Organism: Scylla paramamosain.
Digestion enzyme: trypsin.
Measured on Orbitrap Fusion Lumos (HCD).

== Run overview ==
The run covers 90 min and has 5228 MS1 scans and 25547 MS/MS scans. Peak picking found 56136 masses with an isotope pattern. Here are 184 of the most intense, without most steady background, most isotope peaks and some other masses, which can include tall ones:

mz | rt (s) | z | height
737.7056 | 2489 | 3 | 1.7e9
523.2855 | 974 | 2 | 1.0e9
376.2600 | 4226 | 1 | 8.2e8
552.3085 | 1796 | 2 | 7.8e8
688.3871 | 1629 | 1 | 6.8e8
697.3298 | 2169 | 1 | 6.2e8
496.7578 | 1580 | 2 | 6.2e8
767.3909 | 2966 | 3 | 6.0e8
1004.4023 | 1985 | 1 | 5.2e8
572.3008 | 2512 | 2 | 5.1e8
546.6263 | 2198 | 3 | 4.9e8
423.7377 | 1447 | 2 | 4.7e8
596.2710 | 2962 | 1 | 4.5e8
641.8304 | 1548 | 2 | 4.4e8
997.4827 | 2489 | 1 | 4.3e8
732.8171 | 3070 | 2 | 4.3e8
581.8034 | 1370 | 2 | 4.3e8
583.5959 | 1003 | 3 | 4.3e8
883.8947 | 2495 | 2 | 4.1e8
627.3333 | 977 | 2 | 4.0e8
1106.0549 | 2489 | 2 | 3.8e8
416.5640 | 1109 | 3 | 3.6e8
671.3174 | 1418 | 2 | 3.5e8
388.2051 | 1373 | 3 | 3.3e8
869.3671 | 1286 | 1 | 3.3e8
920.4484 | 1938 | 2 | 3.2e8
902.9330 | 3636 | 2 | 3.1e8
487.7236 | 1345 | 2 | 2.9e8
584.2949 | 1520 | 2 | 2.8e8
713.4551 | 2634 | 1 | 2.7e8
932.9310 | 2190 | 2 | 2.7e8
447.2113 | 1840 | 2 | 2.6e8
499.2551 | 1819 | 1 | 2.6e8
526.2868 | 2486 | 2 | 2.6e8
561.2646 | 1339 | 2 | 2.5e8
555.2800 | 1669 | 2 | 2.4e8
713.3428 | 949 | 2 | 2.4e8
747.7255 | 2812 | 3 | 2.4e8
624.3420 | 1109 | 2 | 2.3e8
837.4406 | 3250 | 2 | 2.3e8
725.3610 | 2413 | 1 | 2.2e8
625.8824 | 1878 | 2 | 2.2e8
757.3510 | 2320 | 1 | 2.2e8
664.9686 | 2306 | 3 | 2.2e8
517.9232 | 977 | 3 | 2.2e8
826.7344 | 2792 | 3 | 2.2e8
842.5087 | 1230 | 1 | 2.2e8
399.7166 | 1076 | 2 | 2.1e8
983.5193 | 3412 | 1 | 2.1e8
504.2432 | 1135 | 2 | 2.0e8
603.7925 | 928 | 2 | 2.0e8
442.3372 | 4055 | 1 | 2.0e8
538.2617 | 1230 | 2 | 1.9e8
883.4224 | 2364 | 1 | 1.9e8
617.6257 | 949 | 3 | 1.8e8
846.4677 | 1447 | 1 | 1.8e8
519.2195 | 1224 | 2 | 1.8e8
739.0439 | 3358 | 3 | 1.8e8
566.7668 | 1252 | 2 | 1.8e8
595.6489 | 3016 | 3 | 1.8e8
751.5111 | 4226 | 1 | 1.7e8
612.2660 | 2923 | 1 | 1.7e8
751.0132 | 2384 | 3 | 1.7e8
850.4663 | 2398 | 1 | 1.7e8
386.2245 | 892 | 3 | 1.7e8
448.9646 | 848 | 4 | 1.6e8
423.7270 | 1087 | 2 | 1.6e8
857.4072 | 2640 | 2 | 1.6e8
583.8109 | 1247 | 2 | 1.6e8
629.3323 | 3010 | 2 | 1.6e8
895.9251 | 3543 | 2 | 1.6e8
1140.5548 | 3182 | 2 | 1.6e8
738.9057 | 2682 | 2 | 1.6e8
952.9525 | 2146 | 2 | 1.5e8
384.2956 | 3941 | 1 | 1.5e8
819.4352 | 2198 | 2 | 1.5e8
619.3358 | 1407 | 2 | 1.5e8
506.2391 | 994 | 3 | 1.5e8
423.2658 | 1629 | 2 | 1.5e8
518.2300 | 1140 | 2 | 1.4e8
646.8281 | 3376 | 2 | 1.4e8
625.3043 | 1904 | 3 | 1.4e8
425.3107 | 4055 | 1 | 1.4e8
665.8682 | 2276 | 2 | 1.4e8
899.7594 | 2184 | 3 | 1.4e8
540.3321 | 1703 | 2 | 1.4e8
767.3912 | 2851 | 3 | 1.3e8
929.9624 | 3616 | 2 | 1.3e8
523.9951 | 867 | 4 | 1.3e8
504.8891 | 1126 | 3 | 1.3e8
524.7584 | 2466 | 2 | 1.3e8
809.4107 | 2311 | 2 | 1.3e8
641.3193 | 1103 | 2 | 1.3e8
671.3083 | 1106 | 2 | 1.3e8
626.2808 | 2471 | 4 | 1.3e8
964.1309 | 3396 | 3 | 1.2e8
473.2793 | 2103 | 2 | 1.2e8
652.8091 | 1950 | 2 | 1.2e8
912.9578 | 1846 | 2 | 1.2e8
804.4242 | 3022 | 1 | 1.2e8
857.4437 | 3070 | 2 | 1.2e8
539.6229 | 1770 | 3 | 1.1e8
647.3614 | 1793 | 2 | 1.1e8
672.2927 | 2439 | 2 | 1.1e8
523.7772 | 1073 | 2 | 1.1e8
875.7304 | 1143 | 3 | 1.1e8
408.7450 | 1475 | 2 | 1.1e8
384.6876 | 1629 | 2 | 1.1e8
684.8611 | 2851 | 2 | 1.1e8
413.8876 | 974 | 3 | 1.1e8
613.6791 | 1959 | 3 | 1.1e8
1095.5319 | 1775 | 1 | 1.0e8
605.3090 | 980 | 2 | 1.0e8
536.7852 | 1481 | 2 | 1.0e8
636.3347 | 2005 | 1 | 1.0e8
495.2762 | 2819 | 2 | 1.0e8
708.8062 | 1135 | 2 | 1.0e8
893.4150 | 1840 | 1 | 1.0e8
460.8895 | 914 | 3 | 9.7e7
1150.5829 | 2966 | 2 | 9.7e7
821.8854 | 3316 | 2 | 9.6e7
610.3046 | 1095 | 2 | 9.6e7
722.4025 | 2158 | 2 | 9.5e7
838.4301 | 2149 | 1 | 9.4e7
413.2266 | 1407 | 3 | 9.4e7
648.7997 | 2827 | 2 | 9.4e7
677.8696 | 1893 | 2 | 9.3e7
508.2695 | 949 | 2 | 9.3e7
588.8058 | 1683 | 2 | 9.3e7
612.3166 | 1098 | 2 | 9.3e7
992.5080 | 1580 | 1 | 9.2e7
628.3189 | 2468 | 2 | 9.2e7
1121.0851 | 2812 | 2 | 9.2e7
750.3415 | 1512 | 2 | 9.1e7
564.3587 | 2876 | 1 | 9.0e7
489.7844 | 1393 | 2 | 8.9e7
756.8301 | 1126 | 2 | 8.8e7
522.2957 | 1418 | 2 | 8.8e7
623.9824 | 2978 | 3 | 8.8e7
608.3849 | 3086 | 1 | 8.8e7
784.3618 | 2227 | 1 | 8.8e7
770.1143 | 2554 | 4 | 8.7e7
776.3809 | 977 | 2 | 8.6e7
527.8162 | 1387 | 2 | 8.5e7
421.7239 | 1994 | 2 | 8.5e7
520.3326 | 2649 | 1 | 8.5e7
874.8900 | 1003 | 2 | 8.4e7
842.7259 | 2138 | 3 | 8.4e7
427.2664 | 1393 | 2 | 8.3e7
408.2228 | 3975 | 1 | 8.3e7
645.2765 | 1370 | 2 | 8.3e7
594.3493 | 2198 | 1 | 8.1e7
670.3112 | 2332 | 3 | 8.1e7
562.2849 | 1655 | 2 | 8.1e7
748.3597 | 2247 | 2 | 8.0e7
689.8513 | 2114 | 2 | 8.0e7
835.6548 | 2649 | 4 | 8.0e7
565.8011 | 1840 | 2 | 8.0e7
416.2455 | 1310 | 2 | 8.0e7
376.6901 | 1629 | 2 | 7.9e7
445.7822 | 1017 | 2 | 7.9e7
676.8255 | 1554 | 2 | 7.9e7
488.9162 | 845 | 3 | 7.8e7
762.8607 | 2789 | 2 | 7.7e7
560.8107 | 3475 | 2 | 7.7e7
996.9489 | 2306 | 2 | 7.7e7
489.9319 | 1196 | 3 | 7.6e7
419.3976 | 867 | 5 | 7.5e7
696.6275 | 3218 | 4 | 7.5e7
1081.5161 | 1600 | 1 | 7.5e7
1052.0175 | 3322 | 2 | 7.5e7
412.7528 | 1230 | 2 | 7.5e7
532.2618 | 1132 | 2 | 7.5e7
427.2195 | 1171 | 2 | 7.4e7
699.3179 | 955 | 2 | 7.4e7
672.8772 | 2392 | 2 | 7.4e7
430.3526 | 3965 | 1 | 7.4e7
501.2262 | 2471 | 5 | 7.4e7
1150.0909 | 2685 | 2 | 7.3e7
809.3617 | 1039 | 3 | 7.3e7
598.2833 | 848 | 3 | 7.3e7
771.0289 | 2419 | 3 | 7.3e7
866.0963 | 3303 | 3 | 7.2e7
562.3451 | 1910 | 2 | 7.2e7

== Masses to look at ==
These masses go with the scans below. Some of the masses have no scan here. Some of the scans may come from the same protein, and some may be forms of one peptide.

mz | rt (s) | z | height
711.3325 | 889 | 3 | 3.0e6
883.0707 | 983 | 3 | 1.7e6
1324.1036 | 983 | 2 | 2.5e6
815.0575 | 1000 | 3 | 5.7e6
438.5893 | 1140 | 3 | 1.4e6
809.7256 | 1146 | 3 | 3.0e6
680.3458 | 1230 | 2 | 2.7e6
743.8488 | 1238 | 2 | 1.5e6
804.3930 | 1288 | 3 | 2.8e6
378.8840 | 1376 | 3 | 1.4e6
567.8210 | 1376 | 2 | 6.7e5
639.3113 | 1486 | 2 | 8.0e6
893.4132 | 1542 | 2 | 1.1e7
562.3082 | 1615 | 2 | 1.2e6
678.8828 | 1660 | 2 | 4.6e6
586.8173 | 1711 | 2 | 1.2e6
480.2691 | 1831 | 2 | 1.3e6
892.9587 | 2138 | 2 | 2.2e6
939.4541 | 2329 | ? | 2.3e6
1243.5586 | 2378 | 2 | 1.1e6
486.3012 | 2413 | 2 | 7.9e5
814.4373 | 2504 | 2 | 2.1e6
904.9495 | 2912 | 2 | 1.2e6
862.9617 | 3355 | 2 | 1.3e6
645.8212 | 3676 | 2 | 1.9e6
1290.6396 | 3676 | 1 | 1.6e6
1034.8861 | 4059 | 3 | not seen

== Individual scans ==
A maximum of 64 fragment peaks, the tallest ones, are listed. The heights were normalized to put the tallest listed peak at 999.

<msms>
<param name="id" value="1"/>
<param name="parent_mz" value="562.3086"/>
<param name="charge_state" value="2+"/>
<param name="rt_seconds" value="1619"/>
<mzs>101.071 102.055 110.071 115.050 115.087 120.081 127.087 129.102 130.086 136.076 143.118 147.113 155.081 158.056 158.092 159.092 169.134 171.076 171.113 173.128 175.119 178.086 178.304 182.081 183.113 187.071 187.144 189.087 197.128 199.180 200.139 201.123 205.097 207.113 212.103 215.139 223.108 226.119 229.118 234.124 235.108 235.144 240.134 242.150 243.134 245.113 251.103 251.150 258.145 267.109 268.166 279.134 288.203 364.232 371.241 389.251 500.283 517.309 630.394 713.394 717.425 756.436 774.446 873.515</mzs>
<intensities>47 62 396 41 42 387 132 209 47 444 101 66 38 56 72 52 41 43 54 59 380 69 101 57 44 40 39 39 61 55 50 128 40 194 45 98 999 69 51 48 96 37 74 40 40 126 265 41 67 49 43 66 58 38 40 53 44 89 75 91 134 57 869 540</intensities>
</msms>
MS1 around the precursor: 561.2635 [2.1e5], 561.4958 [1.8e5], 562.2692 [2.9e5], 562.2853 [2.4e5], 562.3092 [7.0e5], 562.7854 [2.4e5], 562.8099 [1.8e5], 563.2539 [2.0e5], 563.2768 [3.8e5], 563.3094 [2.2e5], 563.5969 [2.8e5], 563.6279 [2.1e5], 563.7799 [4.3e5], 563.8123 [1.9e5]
Top hit: SYVGSLQTLR, high
Peak identities:
223.108 a2
774.446 y7
873.515 y8
136.076 Imm-Y
175.119 y1
251.103 b2
717.425 y6
201.123 int. SL
215.139 int. TL
517.309 y4
630.394 y5
240.134 int. GSL-18
158.092 y1-17
258.145 int. GSL
197.128 int. TL-18
173.128 int. SL-28
288.203 y2
756.436 y7-18
389.251 y3
101.071 Imm-Q
183.113 int. SL-18
500.283 y4-17
242.150 int. LQ
371.241 y3-18
187.144 int. TL-28

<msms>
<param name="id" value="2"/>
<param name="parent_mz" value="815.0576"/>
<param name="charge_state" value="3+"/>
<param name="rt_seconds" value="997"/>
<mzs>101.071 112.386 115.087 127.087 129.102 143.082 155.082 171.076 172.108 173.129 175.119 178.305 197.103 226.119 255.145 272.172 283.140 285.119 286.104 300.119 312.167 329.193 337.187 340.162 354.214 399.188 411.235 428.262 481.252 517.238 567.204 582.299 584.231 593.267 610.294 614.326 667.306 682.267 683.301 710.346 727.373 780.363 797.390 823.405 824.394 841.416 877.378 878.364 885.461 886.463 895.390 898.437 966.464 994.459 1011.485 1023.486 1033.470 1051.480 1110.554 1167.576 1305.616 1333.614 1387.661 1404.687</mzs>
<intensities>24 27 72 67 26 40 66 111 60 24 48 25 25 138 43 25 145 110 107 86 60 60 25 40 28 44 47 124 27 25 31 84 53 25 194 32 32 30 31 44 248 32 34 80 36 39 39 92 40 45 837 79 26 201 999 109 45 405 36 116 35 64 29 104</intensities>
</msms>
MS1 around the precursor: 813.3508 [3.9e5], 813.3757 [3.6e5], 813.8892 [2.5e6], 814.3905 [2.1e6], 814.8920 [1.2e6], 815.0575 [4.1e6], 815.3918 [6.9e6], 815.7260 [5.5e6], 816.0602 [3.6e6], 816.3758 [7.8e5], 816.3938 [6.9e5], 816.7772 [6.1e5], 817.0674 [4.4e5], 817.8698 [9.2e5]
Top hit: RGPP(ox)GEP(ox)GDVGPQGVP(ox)GNP(ox)GEVGPR, medium
Peak identities:
1011.485 y10
895.390 b9
1051.480 b11
727.373 y7
994.459 b10
610.294 b6
283.140 int. GPQ
226.119 int. PQ
428.262 y4
1167.576 y12
171.076 int. P(ox)G
285.119 int. P(ox)GN
1023.486 a11
286.104 int. P(ox)GD
878.364 b9-17
300.119 int. P(ox)GE
582.299 a6
823.405 y8-18
898.437 y9
127.087 int. GP-28
155.082 int. GP
1333.614 b14
329.193 y3
312.167 y3-17
584.231 int. P(ox)GNP(ox)GE
175.119 y1
411.235 y4-17
1033.470 b11-18
399.188 int. P(ox)GEV
710.346 y7-17
255.145 y2-17
143.082 int. P(ox)G-28
340.162 int. GPQG
877.378 b9-18
841.416 y8
1110.554 y11
824.394 y8-17
1305.616 a14
780.363 b8
614.326 y6
667.306 b14^2+
481.252 b5
966.464 a10
593.267 b6-17
517.238 b11-18^2+
272.172 y2
197.103 b2-17
101.071 Imm-Q

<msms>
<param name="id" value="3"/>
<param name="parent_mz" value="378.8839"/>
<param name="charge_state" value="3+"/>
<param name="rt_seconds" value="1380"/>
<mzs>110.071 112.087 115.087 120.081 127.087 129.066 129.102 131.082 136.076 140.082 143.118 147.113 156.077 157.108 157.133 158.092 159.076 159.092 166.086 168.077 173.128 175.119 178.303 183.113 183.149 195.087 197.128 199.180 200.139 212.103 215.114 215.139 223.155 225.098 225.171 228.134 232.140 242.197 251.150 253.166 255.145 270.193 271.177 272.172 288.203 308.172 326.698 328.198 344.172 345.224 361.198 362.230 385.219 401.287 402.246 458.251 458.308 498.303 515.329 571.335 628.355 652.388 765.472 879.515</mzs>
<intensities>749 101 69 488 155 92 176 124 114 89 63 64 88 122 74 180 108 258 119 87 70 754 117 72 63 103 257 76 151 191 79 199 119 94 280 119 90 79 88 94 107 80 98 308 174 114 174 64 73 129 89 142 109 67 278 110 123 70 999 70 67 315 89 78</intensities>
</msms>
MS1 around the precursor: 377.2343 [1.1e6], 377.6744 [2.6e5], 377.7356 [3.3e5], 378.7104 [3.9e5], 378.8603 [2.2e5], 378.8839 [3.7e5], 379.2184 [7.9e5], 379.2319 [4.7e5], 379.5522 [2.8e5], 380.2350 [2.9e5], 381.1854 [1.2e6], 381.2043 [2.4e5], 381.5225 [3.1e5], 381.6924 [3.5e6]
Top hit: TGPNLHGLIGR, high
Peak identities:
515.329 y5
175.119 y1
110.071 Imm-H
652.388 y6
212.103 int. PN
158.092 y1-17
326.698 y6^2+
345.224 y3
131.082 a2
458.308 y4
157.108 y1-18
223.155 int. LH-28
228.134 a3
308.172 int. LHG
159.076 b2
195.087 int. HG
112.087 Imm-R-17
232.140 y2
765.472 y7
251.150 int. LH
215.114 y2-17
879.515 y8
498.303 y5-17
328.198 y3-17

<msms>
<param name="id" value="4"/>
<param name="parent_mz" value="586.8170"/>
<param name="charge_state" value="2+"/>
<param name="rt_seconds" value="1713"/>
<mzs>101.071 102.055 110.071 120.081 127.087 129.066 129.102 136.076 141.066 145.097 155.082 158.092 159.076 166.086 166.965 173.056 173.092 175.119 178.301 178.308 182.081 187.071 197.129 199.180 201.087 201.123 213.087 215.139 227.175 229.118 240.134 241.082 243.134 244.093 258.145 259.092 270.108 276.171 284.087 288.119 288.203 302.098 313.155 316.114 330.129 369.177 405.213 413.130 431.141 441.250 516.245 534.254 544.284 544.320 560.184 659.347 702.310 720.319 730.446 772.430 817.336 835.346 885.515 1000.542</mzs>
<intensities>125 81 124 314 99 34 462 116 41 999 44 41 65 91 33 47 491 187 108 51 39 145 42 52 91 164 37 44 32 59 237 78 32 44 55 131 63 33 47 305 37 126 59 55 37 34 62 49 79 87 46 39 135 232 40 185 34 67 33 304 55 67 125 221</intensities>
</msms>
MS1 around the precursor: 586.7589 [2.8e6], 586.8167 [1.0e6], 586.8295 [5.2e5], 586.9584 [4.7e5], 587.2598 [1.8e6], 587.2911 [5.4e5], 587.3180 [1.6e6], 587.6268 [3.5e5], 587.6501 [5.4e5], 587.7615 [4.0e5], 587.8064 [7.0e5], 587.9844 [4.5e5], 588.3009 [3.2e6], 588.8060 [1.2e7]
Top hit: TADILDQQIR, high
Peak identities:
145.097 a2
173.092 b2
288.119 b3
772.430 y6
544.320 y4
1000.542 y8
175.119 y1
659.347 y5
201.123 int. DI-28
187.071 int. AD
885.515 y7
101.071 Imm-Q
159.076 int. AD-28
270.108 b3-18
229.118 int. DI
199.180 int. IL-28
155.082 b2-18
244.093 int. DQ
158.092 y1-17
288.203 y2
227.175 int. IL

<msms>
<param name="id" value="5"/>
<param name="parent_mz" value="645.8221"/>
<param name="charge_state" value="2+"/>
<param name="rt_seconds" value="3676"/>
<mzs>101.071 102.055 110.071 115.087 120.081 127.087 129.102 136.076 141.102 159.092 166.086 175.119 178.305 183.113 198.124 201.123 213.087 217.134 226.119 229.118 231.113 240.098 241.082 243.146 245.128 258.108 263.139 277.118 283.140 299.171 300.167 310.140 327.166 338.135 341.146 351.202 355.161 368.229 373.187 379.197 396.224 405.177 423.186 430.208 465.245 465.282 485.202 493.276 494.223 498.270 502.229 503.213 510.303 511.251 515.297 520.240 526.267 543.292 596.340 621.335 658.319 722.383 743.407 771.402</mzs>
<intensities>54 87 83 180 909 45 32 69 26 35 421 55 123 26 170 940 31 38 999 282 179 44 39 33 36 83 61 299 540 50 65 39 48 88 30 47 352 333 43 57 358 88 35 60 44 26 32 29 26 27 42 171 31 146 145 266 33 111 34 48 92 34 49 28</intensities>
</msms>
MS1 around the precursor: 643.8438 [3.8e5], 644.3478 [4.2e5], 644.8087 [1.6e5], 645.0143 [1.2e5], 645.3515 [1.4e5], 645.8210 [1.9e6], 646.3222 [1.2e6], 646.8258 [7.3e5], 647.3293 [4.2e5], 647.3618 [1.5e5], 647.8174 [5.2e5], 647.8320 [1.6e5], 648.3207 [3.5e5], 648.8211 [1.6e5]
Top hit: DIFPQGLPQEF, high
Peak identities:
201.123 a2
120.081 Imm-F
283.140 int. PQG
166.086 y1
396.224 int. PQGL
355.161 int. PQE
277.118 y2-18
229.118 b2
520.240 y4
503.213 y4-17
658.319 b6
405.177 y3-18
102.055 Imm-E
430.208 int. FPQG
101.071 Imm-Q
299.171 int. QGL
743.407 a7
621.335 int. PQGLPQ
373.187 int. FPQ
502.229 y4-18
423.186 y3
493.276 int. PQGLP
771.402 b7

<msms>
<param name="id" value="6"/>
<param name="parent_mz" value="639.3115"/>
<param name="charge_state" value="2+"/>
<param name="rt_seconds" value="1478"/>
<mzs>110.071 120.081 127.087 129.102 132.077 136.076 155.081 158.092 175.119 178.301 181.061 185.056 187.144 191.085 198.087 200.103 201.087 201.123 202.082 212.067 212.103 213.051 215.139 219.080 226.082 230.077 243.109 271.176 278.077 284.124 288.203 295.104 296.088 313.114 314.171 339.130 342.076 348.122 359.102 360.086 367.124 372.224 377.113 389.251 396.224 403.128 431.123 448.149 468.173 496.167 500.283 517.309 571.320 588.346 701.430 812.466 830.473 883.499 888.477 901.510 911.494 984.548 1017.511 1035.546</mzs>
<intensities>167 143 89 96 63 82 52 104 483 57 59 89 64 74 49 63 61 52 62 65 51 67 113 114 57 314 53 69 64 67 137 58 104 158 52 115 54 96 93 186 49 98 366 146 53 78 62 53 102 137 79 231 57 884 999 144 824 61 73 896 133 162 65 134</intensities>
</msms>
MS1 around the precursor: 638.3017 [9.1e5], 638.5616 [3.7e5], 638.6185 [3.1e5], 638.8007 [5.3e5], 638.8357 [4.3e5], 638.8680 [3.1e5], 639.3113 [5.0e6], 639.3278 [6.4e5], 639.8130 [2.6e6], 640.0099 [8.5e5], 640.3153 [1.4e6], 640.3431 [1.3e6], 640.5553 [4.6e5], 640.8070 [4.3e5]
Top hit: DNM(ox)AEIAQTLR, high
Peak identities:
701.430 y6
901.510 y8
588.346 y5
830.473 y7
175.119 y1
377.113 b3
230.077 b2
517.309 y4
360.086 b3-17
984.548 y9-64
313.114 b3-64
389.251 y3
812.466 y7-18
288.203 y2
219.080 int. M(ox)A
215.139 int. TL
158.092 y1-17
372.224 y3-17
348.122 int. M(ox)AE
359.102 b3-18
500.283 y4-17
191.085 int. M(ox)A-28
271.176 y2-17
213.051 b2-17
212.067 b2-18
187.144 int. TL-28
200.103 int. AQ
202.082 a2
431.123 b4-17
201.087 int. AE
883.499 y8-18
571.320 y5-17
448.149 b4
314.171 int. AEI

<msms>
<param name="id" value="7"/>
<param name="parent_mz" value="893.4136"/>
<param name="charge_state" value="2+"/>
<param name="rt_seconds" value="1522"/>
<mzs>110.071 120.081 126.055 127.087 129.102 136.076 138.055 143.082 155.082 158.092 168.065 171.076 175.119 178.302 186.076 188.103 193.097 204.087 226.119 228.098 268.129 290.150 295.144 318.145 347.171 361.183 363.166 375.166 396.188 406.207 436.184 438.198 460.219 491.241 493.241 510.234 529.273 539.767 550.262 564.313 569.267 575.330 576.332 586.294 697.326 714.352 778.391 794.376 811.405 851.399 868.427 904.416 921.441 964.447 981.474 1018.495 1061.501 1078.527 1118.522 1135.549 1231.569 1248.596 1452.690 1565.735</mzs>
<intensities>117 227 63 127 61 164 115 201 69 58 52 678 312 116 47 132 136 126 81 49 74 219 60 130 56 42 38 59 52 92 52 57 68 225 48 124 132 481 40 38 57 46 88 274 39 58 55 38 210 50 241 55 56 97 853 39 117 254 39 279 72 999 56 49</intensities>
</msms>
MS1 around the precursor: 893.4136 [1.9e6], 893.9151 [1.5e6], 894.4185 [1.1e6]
Top hit: GYP(ox)GFP(ox)GPP(ox)GPQGPAGER, low
Peak identities:
1248.596 y13
981.474 y10
171.076 int. P(ox)G
539.767 y11^2+
175.119 y1
1135.549 y12
586.294 y6
1078.527 y11
868.427 y9
120.081 Imm-F
491.241 y10^2+
811.405 y8
143.082 int. P(ox)G-28
136.076 Imm-Y
193.097 a2
529.273 y5
318.145 int. P(ox)GF
127.087 int. GP-28
1061.501 y11-17
964.447 y10-17
226.119 int. PQ
268.129 int. P(ox)GP
1231.569 y13-17
155.082 int. GP
375.166 int. GFP(ox)G
158.092 y1-17
714.352 y7
569.267 y6-17
438.198 int. P(ox)GPP(ox)G
1452.690 y15
396.188 int. P(ox)GPQ
851.399 y9-17
1565.735 y16
493.241 int. PP(ox)GPQ
361.183 y3
550.262 int. PP(ox)GPQG
1118.522 y12-17
697.326 y7-17
794.376 y8-17

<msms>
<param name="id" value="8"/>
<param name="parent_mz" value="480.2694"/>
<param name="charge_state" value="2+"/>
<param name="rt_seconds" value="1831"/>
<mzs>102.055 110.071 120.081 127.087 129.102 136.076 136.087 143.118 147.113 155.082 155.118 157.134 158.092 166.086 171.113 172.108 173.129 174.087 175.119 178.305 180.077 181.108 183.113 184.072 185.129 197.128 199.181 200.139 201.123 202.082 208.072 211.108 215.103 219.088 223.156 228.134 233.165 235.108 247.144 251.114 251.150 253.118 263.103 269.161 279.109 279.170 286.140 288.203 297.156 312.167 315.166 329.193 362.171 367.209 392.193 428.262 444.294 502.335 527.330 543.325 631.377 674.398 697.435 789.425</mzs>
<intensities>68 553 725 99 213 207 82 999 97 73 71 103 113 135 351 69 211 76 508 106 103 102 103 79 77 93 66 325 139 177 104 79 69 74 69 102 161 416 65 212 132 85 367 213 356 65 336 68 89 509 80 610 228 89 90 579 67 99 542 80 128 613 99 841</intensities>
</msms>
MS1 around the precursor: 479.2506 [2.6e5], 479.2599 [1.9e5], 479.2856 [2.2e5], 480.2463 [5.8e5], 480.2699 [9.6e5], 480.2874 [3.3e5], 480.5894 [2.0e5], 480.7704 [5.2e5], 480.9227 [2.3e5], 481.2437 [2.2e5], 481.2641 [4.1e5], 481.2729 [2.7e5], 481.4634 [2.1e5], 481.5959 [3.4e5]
Top hit: AVDFVVPGR, high
Peak identities:
143.118 a2
789.425 y7
120.081 Imm-F
674.398 y6
329.193 y3
428.262 y4
527.330 y5
312.167 y3-17
175.119 y1
235.108 int. DF-28
263.103 int. DF
171.113 b2
286.140 b3
362.171 int. VDF
158.092 y1-17
127.087 int. PG-28
197.128 int. VP
155.082 int. PG
215.103 int. VD
247.144 int. FV

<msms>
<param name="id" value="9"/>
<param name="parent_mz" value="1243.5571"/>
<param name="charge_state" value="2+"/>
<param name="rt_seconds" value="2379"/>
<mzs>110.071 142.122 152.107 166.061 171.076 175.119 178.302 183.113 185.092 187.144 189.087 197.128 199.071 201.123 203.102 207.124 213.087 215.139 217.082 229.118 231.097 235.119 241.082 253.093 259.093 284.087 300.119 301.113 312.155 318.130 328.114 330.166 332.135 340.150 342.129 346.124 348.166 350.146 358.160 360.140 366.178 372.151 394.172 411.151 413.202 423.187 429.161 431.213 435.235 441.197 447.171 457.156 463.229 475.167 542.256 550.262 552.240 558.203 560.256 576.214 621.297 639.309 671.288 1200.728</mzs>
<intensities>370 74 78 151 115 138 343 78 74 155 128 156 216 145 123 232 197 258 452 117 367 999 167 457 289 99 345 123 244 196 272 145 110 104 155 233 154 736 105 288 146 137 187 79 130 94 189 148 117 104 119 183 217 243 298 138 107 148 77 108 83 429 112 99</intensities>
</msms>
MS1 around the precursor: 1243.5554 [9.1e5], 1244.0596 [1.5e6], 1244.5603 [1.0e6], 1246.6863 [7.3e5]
Top hit: LTDTEEVAGQDITDEETPHDLSA, fairly high
Peak identities:
350.146 int. PHD
639.309 y6
110.071 Imm-H
300.119 int. TDT-18
542.256 y5
360.140 int. TEE
328.114 int. DTE-18
215.139 b2
312.155 b3-18
475.167 int. DTEE
346.124 int. DTE
463.229 int. PHDL
318.130 int. TDT
197.128 b2-18
342.129 int. TEE-18
187.144 a2
431.213 b4
366.178 int. HDL
330.166 b3
550.262 int. PHDLS
372.151 int. AGQD
413.202 b4-18
301.113 int. GQD
447.171 int. TDTE
671.288 b6-18
358.160 int. EEV
340.150 int. EEV-18
621.297 y6-18
560.256 b5

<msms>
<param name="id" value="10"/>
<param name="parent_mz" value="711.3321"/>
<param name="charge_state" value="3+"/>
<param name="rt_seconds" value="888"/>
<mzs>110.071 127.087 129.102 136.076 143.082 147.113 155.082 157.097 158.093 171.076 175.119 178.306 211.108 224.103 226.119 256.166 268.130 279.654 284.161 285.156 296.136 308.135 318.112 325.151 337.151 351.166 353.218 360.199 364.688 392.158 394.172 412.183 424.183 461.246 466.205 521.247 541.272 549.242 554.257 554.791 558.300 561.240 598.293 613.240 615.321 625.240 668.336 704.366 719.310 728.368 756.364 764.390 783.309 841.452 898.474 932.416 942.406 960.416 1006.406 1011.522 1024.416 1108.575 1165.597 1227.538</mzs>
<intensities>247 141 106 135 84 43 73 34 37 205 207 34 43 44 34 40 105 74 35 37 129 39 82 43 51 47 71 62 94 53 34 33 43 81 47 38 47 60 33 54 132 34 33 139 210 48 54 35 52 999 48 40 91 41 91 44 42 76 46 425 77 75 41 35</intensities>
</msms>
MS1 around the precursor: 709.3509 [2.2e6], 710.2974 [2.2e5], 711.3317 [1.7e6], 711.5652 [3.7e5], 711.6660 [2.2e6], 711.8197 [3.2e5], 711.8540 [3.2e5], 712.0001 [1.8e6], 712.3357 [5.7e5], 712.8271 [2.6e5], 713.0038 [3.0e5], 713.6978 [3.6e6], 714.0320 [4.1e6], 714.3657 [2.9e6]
Top hit: TGHP(ox)GM(ox)P(ox)GPSGPP(ox)GLP(ox)GPTGQR, medium
Peak identities:
728.368 y7
1011.522 y10
110.071 Imm-H
615.321 y6
175.119 y1
171.076 int. P(ox)G
127.087 int. GP-28
613.240 b6
558.300 y5
296.136 b3
268.130 int. P(ox)GP
364.688 y7^2+
898.474 y9
783.309 b8
143.082 int. P(ox)G-28
318.112 int. P(ox)GM(ox)
461.246 y4
1024.416 b11
960.416 b11-64
1108.575 y11
279.654 y5^2+
155.082 int. GP
360.199 y3
549.242 b6-64
554.791 y11^2+
392.158 b8^2+
719.310 b8-64
466.205 b5
541.272 y5-17
1006.406 b11-18
325.151 int. GPP(ox)G
211.108 int. PP(ox)
1165.597 y12
841.452 y8
308.135 int. GHP(ox)
158.093 y1-17
1227.538 b14-64
284.161 int. P(ox)GL
561.240 b12^2+
598.293 y6-17
554.257 int. P(ox)GPTGQ
412.183 int. P(ox)GPSG

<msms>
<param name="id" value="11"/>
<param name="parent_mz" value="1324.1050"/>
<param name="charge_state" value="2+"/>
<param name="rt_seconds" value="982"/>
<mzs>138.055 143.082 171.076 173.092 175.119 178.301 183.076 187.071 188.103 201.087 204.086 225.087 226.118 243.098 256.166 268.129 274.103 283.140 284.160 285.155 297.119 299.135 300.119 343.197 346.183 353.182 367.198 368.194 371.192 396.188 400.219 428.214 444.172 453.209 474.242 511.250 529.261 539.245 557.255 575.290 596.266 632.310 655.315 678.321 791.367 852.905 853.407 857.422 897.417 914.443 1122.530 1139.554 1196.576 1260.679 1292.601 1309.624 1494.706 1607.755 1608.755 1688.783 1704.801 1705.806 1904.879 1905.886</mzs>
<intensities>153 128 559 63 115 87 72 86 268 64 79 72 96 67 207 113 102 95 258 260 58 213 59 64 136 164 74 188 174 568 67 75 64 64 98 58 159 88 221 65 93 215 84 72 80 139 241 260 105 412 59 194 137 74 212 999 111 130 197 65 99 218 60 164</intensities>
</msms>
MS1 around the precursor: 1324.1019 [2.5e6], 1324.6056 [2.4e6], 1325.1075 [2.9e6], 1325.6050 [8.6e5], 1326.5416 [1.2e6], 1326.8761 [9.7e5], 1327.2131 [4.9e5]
Top hit: GEP(ox)GLSGEP(ox)SPP(ox)GQP(ox)GPQGPQGTQGNR, medium
Peak identities:
1309.624 y13
396.188 int. PP(ox)GQ
171.076 int. P(ox)G
914.443 y9
857.422 y8
284.160 int. P(ox)GL
853.407 y17^2+ isotope
557.255 b6
632.310 y6
299.135 int. P(ox)GQ
1292.601 y13-17
1608.755 y16 isotope
1139.554 y11
371.192 int. P(ox)GLS
529.261 a6
852.905 y17^2+
1196.576 y12
346.183 y3
1607.755 y16
143.082 int. P(ox)G-28
175.119 y1
268.129 int. PP(ox)G
1494.706 y15
897.417 y9-17
274.103 int. SGE
1704.801 y17
474.242 y4
226.118 int. PQ
283.140 int. GPQ
596.266 b7-18
539.245 b6-18
187.071 b2
655.315 y13^2+
428.214 int. P(ox)GLSG
183.076 int. P(ox)S-18
225.087 int. EP(ox)-18
243.098 int. EP(ox)
575.290 y5
201.087 int. P(ox)S
453.209 int. P(ox)GPQG
173.092 int. P(ox)S-28
1904.879 y19
300.119 b3
1122.530 y11-17

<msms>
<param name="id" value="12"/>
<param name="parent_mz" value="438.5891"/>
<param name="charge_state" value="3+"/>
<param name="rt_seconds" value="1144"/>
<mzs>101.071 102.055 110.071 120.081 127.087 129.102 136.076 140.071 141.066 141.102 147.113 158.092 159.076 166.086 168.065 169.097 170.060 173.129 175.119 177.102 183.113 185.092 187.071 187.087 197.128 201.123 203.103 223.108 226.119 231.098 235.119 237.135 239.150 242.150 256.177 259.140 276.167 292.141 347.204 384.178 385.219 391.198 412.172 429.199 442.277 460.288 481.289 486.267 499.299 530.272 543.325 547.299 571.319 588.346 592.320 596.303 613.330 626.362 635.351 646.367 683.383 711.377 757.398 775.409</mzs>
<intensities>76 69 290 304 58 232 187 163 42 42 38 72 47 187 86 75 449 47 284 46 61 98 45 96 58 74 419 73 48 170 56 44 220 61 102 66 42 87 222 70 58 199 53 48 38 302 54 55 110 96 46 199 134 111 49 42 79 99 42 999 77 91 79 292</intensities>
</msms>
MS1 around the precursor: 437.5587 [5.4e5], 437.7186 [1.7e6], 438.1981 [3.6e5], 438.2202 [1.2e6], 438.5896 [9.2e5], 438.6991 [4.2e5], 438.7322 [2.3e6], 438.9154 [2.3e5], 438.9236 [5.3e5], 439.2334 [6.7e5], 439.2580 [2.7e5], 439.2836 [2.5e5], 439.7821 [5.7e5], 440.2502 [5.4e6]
Top hit: LKADANLQIATR, high
Peak identities:
460.288 y4
175.119 y1
347.204 y3
571.319 y5-17
588.346 y5
613.330 b6
101.071 Imm-Q
158.092 y1-17
259.140 y2-17
592.320 y11-17^2+
276.167 y2
596.303 b6-17
442.277 y4-18

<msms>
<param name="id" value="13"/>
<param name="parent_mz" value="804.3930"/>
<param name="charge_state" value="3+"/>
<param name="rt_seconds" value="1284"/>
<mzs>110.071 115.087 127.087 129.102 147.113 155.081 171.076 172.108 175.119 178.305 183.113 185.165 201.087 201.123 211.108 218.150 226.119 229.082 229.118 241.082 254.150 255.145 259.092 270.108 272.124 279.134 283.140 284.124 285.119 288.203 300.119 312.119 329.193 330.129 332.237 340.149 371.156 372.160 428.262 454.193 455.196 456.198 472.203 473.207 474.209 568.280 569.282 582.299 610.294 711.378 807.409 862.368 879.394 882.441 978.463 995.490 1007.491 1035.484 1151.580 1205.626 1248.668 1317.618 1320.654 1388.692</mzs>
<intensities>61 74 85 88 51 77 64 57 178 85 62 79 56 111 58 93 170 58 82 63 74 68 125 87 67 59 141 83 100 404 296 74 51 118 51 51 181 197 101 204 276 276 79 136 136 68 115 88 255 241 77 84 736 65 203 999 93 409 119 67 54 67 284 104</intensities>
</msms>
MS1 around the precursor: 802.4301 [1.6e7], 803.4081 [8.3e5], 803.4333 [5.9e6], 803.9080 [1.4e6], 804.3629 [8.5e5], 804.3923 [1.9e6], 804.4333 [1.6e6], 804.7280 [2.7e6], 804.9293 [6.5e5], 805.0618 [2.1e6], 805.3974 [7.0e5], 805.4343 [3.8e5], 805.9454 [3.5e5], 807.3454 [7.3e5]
Top hit: RGPP(ox)GEPGDVGPQGVP(ox)GNPGEVGPR, medium
Peak identities:
995.490 y10
879.394 b9
1035.484 b11
300.119 int. P(ox)GE
610.294 b6
711.378 y7
454.193 int. P(ox)GEPG
978.463 b10
175.119 y1
283.140 int. GPQ
1151.580 y12
428.262 y4
285.119 int. P(ox)GN
1007.491 a11
582.299 a6
270.108 int. PGD
862.368 b9-17
284.124 int. GEP
807.409 y8-18
254.150 int. VGP
255.145 y2-17
1317.618 b14
272.124 int. GDV
882.441 y9
329.193 y3

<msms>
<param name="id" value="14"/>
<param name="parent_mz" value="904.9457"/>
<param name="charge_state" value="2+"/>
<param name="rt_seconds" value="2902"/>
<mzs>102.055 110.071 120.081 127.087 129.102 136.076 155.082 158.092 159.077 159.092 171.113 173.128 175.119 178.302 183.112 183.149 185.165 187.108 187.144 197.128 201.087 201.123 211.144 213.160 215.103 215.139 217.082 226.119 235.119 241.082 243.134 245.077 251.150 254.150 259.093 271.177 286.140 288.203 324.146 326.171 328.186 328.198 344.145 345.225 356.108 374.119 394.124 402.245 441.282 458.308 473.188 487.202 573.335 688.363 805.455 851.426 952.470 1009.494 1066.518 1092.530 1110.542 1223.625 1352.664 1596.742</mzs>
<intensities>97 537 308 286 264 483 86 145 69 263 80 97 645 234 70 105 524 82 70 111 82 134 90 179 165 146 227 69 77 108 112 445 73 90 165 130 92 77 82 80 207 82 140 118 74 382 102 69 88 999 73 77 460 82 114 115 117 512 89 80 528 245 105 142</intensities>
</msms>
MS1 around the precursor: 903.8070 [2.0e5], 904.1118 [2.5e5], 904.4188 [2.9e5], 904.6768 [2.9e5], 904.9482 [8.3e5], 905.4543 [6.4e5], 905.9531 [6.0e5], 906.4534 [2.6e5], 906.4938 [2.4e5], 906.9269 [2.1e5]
Top hit: IVDEELTGTYDDLGLR, high
Peak identities:
458.308 y4
175.119 y1
1110.542 y10
185.165 a2
1009.494 y9
136.076 Imm-Y
573.335 y5
245.077 int. DE
374.119 int. DEE
1223.625 y11
217.082 int. DE-28
328.186 b3
213.160 b2
215.103 int. VD
259.093 int. EE
215.139 int. LT
158.092 y1-17
1596.742 y14
344.145 int. VDE
271.177 y2-17
345.225 y3
952.470 y8
851.426 y7
243.134 int. EL
197.128 int. LT-18
241.082 int. EE-18
1352.664 y12
394.124 int. YDD
102.055 Imm-E
286.140 int. DLG
441.282 y4-17
328.198 y3-17
688.363 y6
187.108 int. VD-28
171.113 int. LG
1092.530 y10-18
487.202 int. DEEL
288.203 y2
356.108 int. DEE-18
473.188 int. VDEE
187.144 int. LT-28
159.077 int. TG

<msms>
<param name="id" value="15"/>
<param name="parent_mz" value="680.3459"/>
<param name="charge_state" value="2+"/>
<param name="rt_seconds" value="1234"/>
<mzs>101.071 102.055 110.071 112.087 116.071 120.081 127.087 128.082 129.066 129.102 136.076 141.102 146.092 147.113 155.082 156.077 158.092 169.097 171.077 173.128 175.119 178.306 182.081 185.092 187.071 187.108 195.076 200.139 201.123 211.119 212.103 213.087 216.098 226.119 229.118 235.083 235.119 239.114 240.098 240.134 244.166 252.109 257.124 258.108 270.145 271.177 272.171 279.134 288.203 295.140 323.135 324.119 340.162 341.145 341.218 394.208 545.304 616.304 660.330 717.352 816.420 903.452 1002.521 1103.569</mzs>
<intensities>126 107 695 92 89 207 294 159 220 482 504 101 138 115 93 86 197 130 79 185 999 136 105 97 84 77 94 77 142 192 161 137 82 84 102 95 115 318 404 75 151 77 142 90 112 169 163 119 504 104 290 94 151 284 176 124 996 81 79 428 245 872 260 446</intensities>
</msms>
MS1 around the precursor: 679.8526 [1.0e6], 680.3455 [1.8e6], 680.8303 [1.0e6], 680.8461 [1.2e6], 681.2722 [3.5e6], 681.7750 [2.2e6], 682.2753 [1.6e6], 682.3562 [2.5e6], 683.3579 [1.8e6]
Top hit: QQTVSVGDAGEIR, high
Peak identities:
175.119 y1
545.304 y5
903.452 y9
288.203 y2
1103.569 y11
717.352 y7
240.098 b2-17
239.114 b2-18
341.145 b3-17
1002.521 y10
816.420 y8
129.066 int. AG
158.092 y1-17
173.128 int. TV-28
271.177 y2-17
340.162 b3-18
257.124 b2
201.123 int. TV
169.097 int. VS-18
101.071 a1
102.055 Imm-E
112.087 Imm-R-17
258.108 int. AGE
187.071 int. DA
660.330 y6
187.108 int. VS

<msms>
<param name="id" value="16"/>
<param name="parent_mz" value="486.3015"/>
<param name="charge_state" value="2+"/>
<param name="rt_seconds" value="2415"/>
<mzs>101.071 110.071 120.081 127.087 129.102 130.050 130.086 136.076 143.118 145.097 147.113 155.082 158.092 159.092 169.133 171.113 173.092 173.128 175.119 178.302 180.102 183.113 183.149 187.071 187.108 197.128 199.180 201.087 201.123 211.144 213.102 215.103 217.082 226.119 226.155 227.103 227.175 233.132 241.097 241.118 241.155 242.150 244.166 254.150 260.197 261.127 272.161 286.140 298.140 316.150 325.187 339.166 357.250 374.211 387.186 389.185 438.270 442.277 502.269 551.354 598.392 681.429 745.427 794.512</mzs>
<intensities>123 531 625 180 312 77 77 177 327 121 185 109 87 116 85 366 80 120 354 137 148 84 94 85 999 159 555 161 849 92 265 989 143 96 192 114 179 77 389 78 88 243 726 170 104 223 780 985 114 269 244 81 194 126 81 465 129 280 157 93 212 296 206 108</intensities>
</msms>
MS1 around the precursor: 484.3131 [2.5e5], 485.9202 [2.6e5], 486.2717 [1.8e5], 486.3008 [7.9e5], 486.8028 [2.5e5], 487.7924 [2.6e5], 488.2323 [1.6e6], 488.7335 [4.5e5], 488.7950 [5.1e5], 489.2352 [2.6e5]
Top hit: LLM(ox)LQLPK, high
Peak identities:
244.166 y2
199.180 a2
129.102 y1-18
681.429 y6-64
598.392 y5
745.427 y6
357.250 y3
226.155 y2-18
147.113 y1
227.175 b2
374.211 b3
101.071 Imm-Q
794.512 y7-64
551.354 b5-64
130.086 y1-17

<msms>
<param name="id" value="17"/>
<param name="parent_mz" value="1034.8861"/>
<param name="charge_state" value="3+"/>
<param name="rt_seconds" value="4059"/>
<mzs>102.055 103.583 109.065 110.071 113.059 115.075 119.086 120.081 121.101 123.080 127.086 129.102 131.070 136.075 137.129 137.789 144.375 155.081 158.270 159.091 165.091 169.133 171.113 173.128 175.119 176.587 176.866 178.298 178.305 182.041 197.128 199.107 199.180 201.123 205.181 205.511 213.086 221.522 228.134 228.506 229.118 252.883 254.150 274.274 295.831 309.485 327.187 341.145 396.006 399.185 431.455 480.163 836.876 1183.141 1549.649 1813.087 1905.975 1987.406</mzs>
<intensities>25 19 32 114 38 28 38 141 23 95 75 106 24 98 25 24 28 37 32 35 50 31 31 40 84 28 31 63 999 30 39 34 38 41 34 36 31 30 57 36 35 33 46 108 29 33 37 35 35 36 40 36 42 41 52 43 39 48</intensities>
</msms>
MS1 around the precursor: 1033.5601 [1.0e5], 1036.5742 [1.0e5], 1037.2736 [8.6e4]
Top hit: unassigned

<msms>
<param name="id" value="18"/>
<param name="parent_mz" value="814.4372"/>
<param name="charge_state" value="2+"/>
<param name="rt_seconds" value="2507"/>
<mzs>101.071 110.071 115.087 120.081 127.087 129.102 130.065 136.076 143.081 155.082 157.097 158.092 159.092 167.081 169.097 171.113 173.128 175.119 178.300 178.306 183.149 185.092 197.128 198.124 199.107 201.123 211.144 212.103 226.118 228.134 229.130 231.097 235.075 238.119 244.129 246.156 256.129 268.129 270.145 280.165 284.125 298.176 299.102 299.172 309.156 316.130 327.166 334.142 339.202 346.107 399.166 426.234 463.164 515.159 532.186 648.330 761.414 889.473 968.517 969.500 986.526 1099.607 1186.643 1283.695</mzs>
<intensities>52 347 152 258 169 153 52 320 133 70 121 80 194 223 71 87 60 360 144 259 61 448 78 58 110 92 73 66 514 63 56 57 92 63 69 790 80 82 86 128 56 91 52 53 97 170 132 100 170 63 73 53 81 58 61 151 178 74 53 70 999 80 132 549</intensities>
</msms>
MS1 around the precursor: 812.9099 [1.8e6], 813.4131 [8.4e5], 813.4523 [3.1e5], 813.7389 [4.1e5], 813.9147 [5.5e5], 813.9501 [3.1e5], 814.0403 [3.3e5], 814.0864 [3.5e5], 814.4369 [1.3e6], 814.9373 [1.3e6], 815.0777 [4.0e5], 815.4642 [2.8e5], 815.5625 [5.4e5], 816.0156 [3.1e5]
Top hit: AATTPSLPQISSLDAR, high
Peak identities:
986.526 y9
246.156 y2
1283.695 y12
226.118 b3-18
185.092 int. PS
175.119 y1
167.081 int. PS-18
761.414 y7
339.202 int. LPQ
115.087 a2
648.330 y6
143.081 b2
1186.643 y11
327.166 b4-18
280.165 int. PSL-18
157.097 int. PS-28
199.107 int. TP
201.123 int. SL
298.176 int. PSL
171.113 int. TP-28
158.092 y1-17
1099.607 y10
889.473 y8
211.144 int. LP
969.500 y9-17
244.129 b3
183.149 int. LP-28
173.128 int. SL-28
229.130 y2-17
426.234 int. SLPQ
968.517 y9-18
101.071 Imm-Q

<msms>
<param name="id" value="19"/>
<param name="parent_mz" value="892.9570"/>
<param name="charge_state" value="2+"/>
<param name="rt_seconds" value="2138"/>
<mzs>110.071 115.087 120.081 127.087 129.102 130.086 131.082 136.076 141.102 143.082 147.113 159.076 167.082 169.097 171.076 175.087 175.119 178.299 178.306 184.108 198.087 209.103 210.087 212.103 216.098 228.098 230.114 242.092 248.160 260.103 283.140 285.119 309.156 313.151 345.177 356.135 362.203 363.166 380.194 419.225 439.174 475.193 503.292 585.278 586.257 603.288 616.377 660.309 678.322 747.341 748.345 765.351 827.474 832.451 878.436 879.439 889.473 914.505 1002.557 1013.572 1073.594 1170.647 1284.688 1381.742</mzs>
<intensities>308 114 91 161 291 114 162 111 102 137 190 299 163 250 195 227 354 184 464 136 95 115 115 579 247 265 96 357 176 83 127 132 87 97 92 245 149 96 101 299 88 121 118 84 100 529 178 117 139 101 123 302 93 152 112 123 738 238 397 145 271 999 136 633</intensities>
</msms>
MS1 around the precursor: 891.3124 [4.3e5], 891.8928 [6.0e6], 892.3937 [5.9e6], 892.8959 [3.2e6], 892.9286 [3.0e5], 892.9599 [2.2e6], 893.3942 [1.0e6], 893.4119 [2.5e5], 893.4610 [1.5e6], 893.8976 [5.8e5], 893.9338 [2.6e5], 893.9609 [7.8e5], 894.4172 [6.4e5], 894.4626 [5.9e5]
Top hit: SAGSTPNPALGSEITNLR, high
Peak identities:
1170.647 y11
889.473 y8
1381.742 y13
1002.557 y9
175.119 y1
765.351 b9-18
159.076 b2
1073.594 y10
216.098 b3
616.377 y5
131.082 a2
832.451 y7
1284.688 y12
285.119 b4-18
283.140 int. NPA
879.439 b10-18 isotope
503.292 y4
878.436 b10-18
380.194 int. PNPA
313.151 int. TPN
198.087 b3-18
309.156 int. PNP

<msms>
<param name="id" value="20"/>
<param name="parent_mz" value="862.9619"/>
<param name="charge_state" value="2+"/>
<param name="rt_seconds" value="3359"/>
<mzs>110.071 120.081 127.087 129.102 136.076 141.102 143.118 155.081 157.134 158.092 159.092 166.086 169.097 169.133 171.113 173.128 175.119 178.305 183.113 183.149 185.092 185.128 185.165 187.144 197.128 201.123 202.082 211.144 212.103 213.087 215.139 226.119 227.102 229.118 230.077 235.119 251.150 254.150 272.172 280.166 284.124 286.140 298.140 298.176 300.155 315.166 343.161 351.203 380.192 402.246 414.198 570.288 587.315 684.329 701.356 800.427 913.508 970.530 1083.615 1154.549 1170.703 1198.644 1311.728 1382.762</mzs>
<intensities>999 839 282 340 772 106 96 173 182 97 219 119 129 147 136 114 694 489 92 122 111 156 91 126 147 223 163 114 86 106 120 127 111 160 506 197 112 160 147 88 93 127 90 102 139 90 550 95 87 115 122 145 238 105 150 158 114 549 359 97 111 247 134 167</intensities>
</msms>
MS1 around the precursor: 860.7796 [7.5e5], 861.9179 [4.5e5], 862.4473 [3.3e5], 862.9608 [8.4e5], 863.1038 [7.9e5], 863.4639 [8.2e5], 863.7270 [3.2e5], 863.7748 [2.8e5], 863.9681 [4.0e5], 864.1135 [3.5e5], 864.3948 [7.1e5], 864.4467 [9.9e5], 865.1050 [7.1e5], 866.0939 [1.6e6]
Top hit: NDIALDIGIVNPSLDR, high
Peak identities:
175.119 y1
343.161 b3
970.530 y9
230.077 b2
1083.615 y10
1198.644 y11
587.315 y5
1382.762 y13
202.082 a2
800.427 y7
701.356 y6
570.288 y5-17
300.155 int. DIA
1311.728 y12
286.140 int. DIG
414.198 b4
913.508 y8
684.329 y6-17
298.176 int. PSL
158.092 y1-17
315.166 a3
280.166 int. PSL-18

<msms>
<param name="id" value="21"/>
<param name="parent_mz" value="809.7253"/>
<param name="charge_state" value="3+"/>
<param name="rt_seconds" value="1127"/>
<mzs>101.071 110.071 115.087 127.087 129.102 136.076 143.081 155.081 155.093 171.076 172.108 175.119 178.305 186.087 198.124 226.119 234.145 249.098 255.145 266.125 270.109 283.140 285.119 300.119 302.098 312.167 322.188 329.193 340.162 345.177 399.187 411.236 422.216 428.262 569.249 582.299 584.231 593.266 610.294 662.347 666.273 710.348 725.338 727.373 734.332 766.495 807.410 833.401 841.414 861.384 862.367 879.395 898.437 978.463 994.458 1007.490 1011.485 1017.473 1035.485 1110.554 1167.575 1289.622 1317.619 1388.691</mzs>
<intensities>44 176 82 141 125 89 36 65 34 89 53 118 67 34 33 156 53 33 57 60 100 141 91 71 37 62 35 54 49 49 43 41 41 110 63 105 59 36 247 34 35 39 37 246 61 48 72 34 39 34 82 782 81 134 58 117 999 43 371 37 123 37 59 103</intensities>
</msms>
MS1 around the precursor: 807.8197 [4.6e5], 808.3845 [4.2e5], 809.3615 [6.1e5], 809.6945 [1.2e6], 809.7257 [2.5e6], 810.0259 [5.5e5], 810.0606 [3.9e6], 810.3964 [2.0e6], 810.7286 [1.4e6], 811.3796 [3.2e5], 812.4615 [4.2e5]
Top hit: RGPP(ox)GEPGDVGPQGVP(ox)GNP(ox)GEVGPR, medium
Peak identities:
1011.485 y10
879.395 b9
1035.485 b11
610.294 b6
727.373 y7
226.119 int. PQ
283.140 int. GPQ
127.087 int. GP-28
978.463 b10
1167.575 y12
175.119 y1
1007.490 a11
428.262 y4
582.299 a6
270.109 int. PGD
285.119 int. P(ox)GN
171.076 int. P(ox)G
862.367 b9-17
898.437 y9
300.119 int. P(ox)GE
155.081 int. GP
312.167 y3-17
584.231 int. P(ox)GNP(ox)GE
1317.619 b14
994.458 y10-17
255.145 y2-17
329.193 y3
340.162 int. GPQG
101.071 Imm-Q
1017.473 b11-18
399.187 int. P(ox)GEV
411.236 y4-17
710.348 y7-17
841.414 y8
1110.554 y11
1289.622 a14
143.081 int. P(ox)G-28
593.266 b6-17
186.087 int. QG
861.384 b9-18
198.124 int. PQ-28

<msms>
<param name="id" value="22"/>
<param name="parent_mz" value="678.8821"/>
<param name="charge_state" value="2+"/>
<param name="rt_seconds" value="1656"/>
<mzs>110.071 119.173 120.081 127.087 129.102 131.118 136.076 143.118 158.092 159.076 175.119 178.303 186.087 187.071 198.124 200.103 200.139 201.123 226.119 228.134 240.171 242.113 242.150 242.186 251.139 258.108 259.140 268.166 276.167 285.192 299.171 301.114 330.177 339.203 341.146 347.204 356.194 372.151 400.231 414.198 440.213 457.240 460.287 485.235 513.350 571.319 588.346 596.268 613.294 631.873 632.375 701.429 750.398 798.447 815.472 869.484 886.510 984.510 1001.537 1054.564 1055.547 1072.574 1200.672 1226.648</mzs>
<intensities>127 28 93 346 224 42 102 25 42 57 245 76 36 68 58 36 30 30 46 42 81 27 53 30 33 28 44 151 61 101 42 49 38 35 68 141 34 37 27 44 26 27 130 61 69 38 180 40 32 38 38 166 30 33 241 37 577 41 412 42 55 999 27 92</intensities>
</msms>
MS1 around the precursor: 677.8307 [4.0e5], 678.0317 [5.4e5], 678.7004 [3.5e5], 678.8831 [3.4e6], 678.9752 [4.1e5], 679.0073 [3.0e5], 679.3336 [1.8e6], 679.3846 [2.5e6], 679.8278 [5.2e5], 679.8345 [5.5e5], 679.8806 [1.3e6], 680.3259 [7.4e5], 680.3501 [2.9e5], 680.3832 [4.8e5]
Compared with scan 12, this peptide measures about 43.00 Da heavier. The peaks in common include scan 12's y1, y2, y3, y4 and y5.
Top hit: LK(carb)ADANLQIATR, fairly high
Peak identities:
1072.574 y10
886.510 y8
1001.537 y9
175.119 y1
815.472 y7
588.346 y5
701.429 y6
268.166 b2-17
347.204 y3
460.287 y4
285.192 b2
1226.648 y11-17
187.071 int. AD
276.167 y2
159.076 int. AD-28
1055.547 y10-17
242.150 int. LQ
301.114 int. DAN
259.140 y2-17
414.198 int. DANL
299.171 int. ANL
1054.564 y10-18
158.092 y1-17
228.134 int. NL
984.510 y9-17
330.177 y3-17
571.319 y5-17
372.151 int. ADAN
869.484 y8-17
186.087 int. AN
339.203 b3-17
356.194 int. NLQ
798.447 y7-17
200.139 int. NL-28
258.108 int. ADA

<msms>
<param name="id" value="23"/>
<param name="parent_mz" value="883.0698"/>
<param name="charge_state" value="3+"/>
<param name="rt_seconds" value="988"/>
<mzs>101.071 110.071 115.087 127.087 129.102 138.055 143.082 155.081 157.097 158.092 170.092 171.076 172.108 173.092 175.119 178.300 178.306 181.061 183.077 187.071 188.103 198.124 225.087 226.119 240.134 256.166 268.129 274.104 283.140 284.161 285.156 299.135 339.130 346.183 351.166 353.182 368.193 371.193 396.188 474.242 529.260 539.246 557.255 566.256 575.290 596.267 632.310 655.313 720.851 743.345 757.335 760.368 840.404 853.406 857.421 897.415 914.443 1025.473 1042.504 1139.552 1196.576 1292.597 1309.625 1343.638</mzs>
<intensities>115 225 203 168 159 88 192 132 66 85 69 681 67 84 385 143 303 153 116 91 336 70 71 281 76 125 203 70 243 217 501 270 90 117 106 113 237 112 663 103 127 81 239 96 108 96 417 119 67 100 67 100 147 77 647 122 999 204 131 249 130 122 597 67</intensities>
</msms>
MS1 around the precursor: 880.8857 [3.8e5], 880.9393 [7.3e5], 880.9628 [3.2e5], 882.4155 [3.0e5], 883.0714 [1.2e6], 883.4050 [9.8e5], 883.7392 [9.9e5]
Top hit: GEP(ox)GLSGEP(ox)SPP(ox)GQP(ox)GPQGPQGTQGNR, very low; else GEP(ox)GLSGEPSP(ox)P(ox)GQP(ox)GPQGPQGTQGNR, very low
Too few site-determining ions to place the modification firmly.
Peak identities, assuming the first:
914.443 y9
171.076 int. P(ox)G
396.188 int. PP(ox)GQ
857.421 y8
1309.625 y13
632.310 y6
175.119 y1
226.119 int. PQ
299.135 int. P(ox)GQ
1139.552 y11
283.140 int. GPQ
557.255 b6
284.161 int. P(ox)GL
1025.473 y10-17
268.129 int. PP(ox)G
143.082 int. P(ox)G-28
127.087 int. GP-28
155.081 int. GP
1042.504 y10
1196.576 y12
529.260 a6
897.415 y9-17
1292.597 y13-17
655.313 y13^2+
346.183 y3
101.071 Imm-Q
371.193 int. P(ox)GLS
575.290 y5
474.242 y4
760.368 y7
743.345 y7-17
596.267 b7-18
566.256 int. PP(ox)GQP(ox)G
187.071 b2
339.130 b4-18
158.092 y1-17
539.246 b6-18
198.124 int. PQ-28
274.104 int. SGE

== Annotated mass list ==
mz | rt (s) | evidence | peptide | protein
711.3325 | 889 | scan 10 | TGHP(ox)GM(ox)P(ox)GPSGPP(ox)GLP(ox)GPTGQR (uncertain) | Thrombospondin-like N-terminal domain-containing protein (A0AAW0UYQ6), if the peptide is right
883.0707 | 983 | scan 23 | GEP(ox)GLSGEP(ox)SPP(ox)GQP(ox)GPQGPQGTQGNR (only a guess) | Thrombospondin-like N-terminal domain-containing protein (A0AAW0UYQ6), if the peptide is right
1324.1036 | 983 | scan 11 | GEP(ox)GLSGEP(ox)SPP(ox)GQP(ox)GPQGPQGTQGNR (uncertain) | Thrombospondin-like N-terminal domain-containing protein (A0AAW0UYQ6), if the peptide is right
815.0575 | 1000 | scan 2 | RGPP(ox)GEP(ox)GDVGPQGVP(ox)GNP(ox)GEVGPR (uncertain) | Thrombospondin-like N-terminal domain-containing protein (A0AAW0UYQ6), if the peptide is right
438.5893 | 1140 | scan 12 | LKADANLQIATR | Thrombospondin-like N-terminal domain-containing protein (A0AAW0UYQ6)
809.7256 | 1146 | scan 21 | RGPP(ox)GEPGDVGPQGVP(ox)GNP(ox)GEVGPR (uncertain) | Thrombospondin-like N-terminal domain-containing protein (A0AAW0UYQ6), if the peptide is right
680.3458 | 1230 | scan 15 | QQTVSVGDAGEIR | Dystrophin (A0AAW0SGK0)
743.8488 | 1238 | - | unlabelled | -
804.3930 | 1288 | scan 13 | RGPP(ox)GEPGDVGPQGVP(ox)GNPGEVGPR (uncertain) | Thrombospondin-like N-terminal domain-containing protein (A0AAW0UYQ6), if the peptide is right
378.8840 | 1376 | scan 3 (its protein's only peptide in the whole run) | TGPNLHGLIGR | Cytochrome c domain-containing protein (A0AAW0TSK0) (rests on one peptide)
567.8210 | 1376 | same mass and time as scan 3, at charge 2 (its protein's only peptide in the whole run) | TGPNLHGLIGR | Cytochrome c domain-containing protein (A0AAW0TSK0) (rests on one peptide)
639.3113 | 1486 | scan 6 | DNM(ox)AEIAQTLR | Thrombospondin-like N-terminal domain-containing protein (A0AAW0UYQ6)
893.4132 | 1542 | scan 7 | GYP(ox)GFP(ox)GPP(ox)GPQGPAGER (uncertain) | Thrombospondin-like N-terminal domain-containing protein (A0AAW0UYQ6), if the peptide is right
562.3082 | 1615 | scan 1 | SYVGSLQTLR | Thrombospondin-like N-terminal domain-containing protein (A0AAW0UYQ6)
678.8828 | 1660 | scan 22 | LK(carb)ADANLQIATR | Thrombospondin-like N-terminal domain-containing protein (A0AAW0UYQ6)
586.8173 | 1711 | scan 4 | TADILDQQIR | Dystrophin (A0AAW0SGK0)
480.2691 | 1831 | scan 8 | AVDFVVPGR | Isocitrate dehydrogenase [NADP] (A0AAW0T409)
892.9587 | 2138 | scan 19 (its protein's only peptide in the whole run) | SAGSTPNPALGSEITNLR | Proteasomal ubiquitin receptor ADRM1 homolog (A0AAW0TM28) (rests on one peptide)
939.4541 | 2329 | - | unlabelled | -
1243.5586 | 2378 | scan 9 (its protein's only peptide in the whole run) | LTDTEEVAGQDITDEETPHDLSA | Uncharacterized protein (A0AAW0T4B3) (rests on one peptide)
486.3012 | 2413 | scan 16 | LLM(ox)LQLPK | Uncharacterized protein (A0AAW0SFV1)
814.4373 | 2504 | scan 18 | AATTPSLPQISSLDAR | Dystrophin (A0AAW0SGK0)
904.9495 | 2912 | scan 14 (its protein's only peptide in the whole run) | IVDEELTGTYDDLGLR | Calponin-homology (CH) domain-containing protein (A0AAW0U9T8) (rests on one peptide)
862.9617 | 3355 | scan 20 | NDIALDIGIVNPSLDR | Uncharacterized protein (A0AAW0SFV1)
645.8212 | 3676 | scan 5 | DIFPQGLPQEF | Thrombospondin-like N-terminal domain-containing protein (A0AAW0UYQ6)
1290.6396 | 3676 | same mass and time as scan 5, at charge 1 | DIFPQGLPQEF | Thrombospondin-like N-terminal domain-containing protein (A0AAW0UYQ6)
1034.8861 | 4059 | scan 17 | unlabelled | -

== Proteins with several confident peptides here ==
- Scans 1, 5, 6, 12 and 22: 4 peptides of Thrombospondin-like N-terminal domain-containing protein (O3P69_007548, A0AAW0UYQ6). These scans cover residues 95-117, 164-173 and 863-873 of its 1015 residues. Scans 2, 7, 10, 11, 13, 21 and 23 may belong here too.
- Scans 4, 15 and 18: 3 peptides of Dystrophin (O3P69_007893, A0AAW0SGK0). These scans cover residues 328-343, 555-567 and 694-703 of its 1116 residues.
- Scans 16 and 20: 2 peptides of Uncharacterized protein (O3P69_017381, A0AAW0SFV1). These scans cover residues 125-132 and 159-174 of its 544 residues.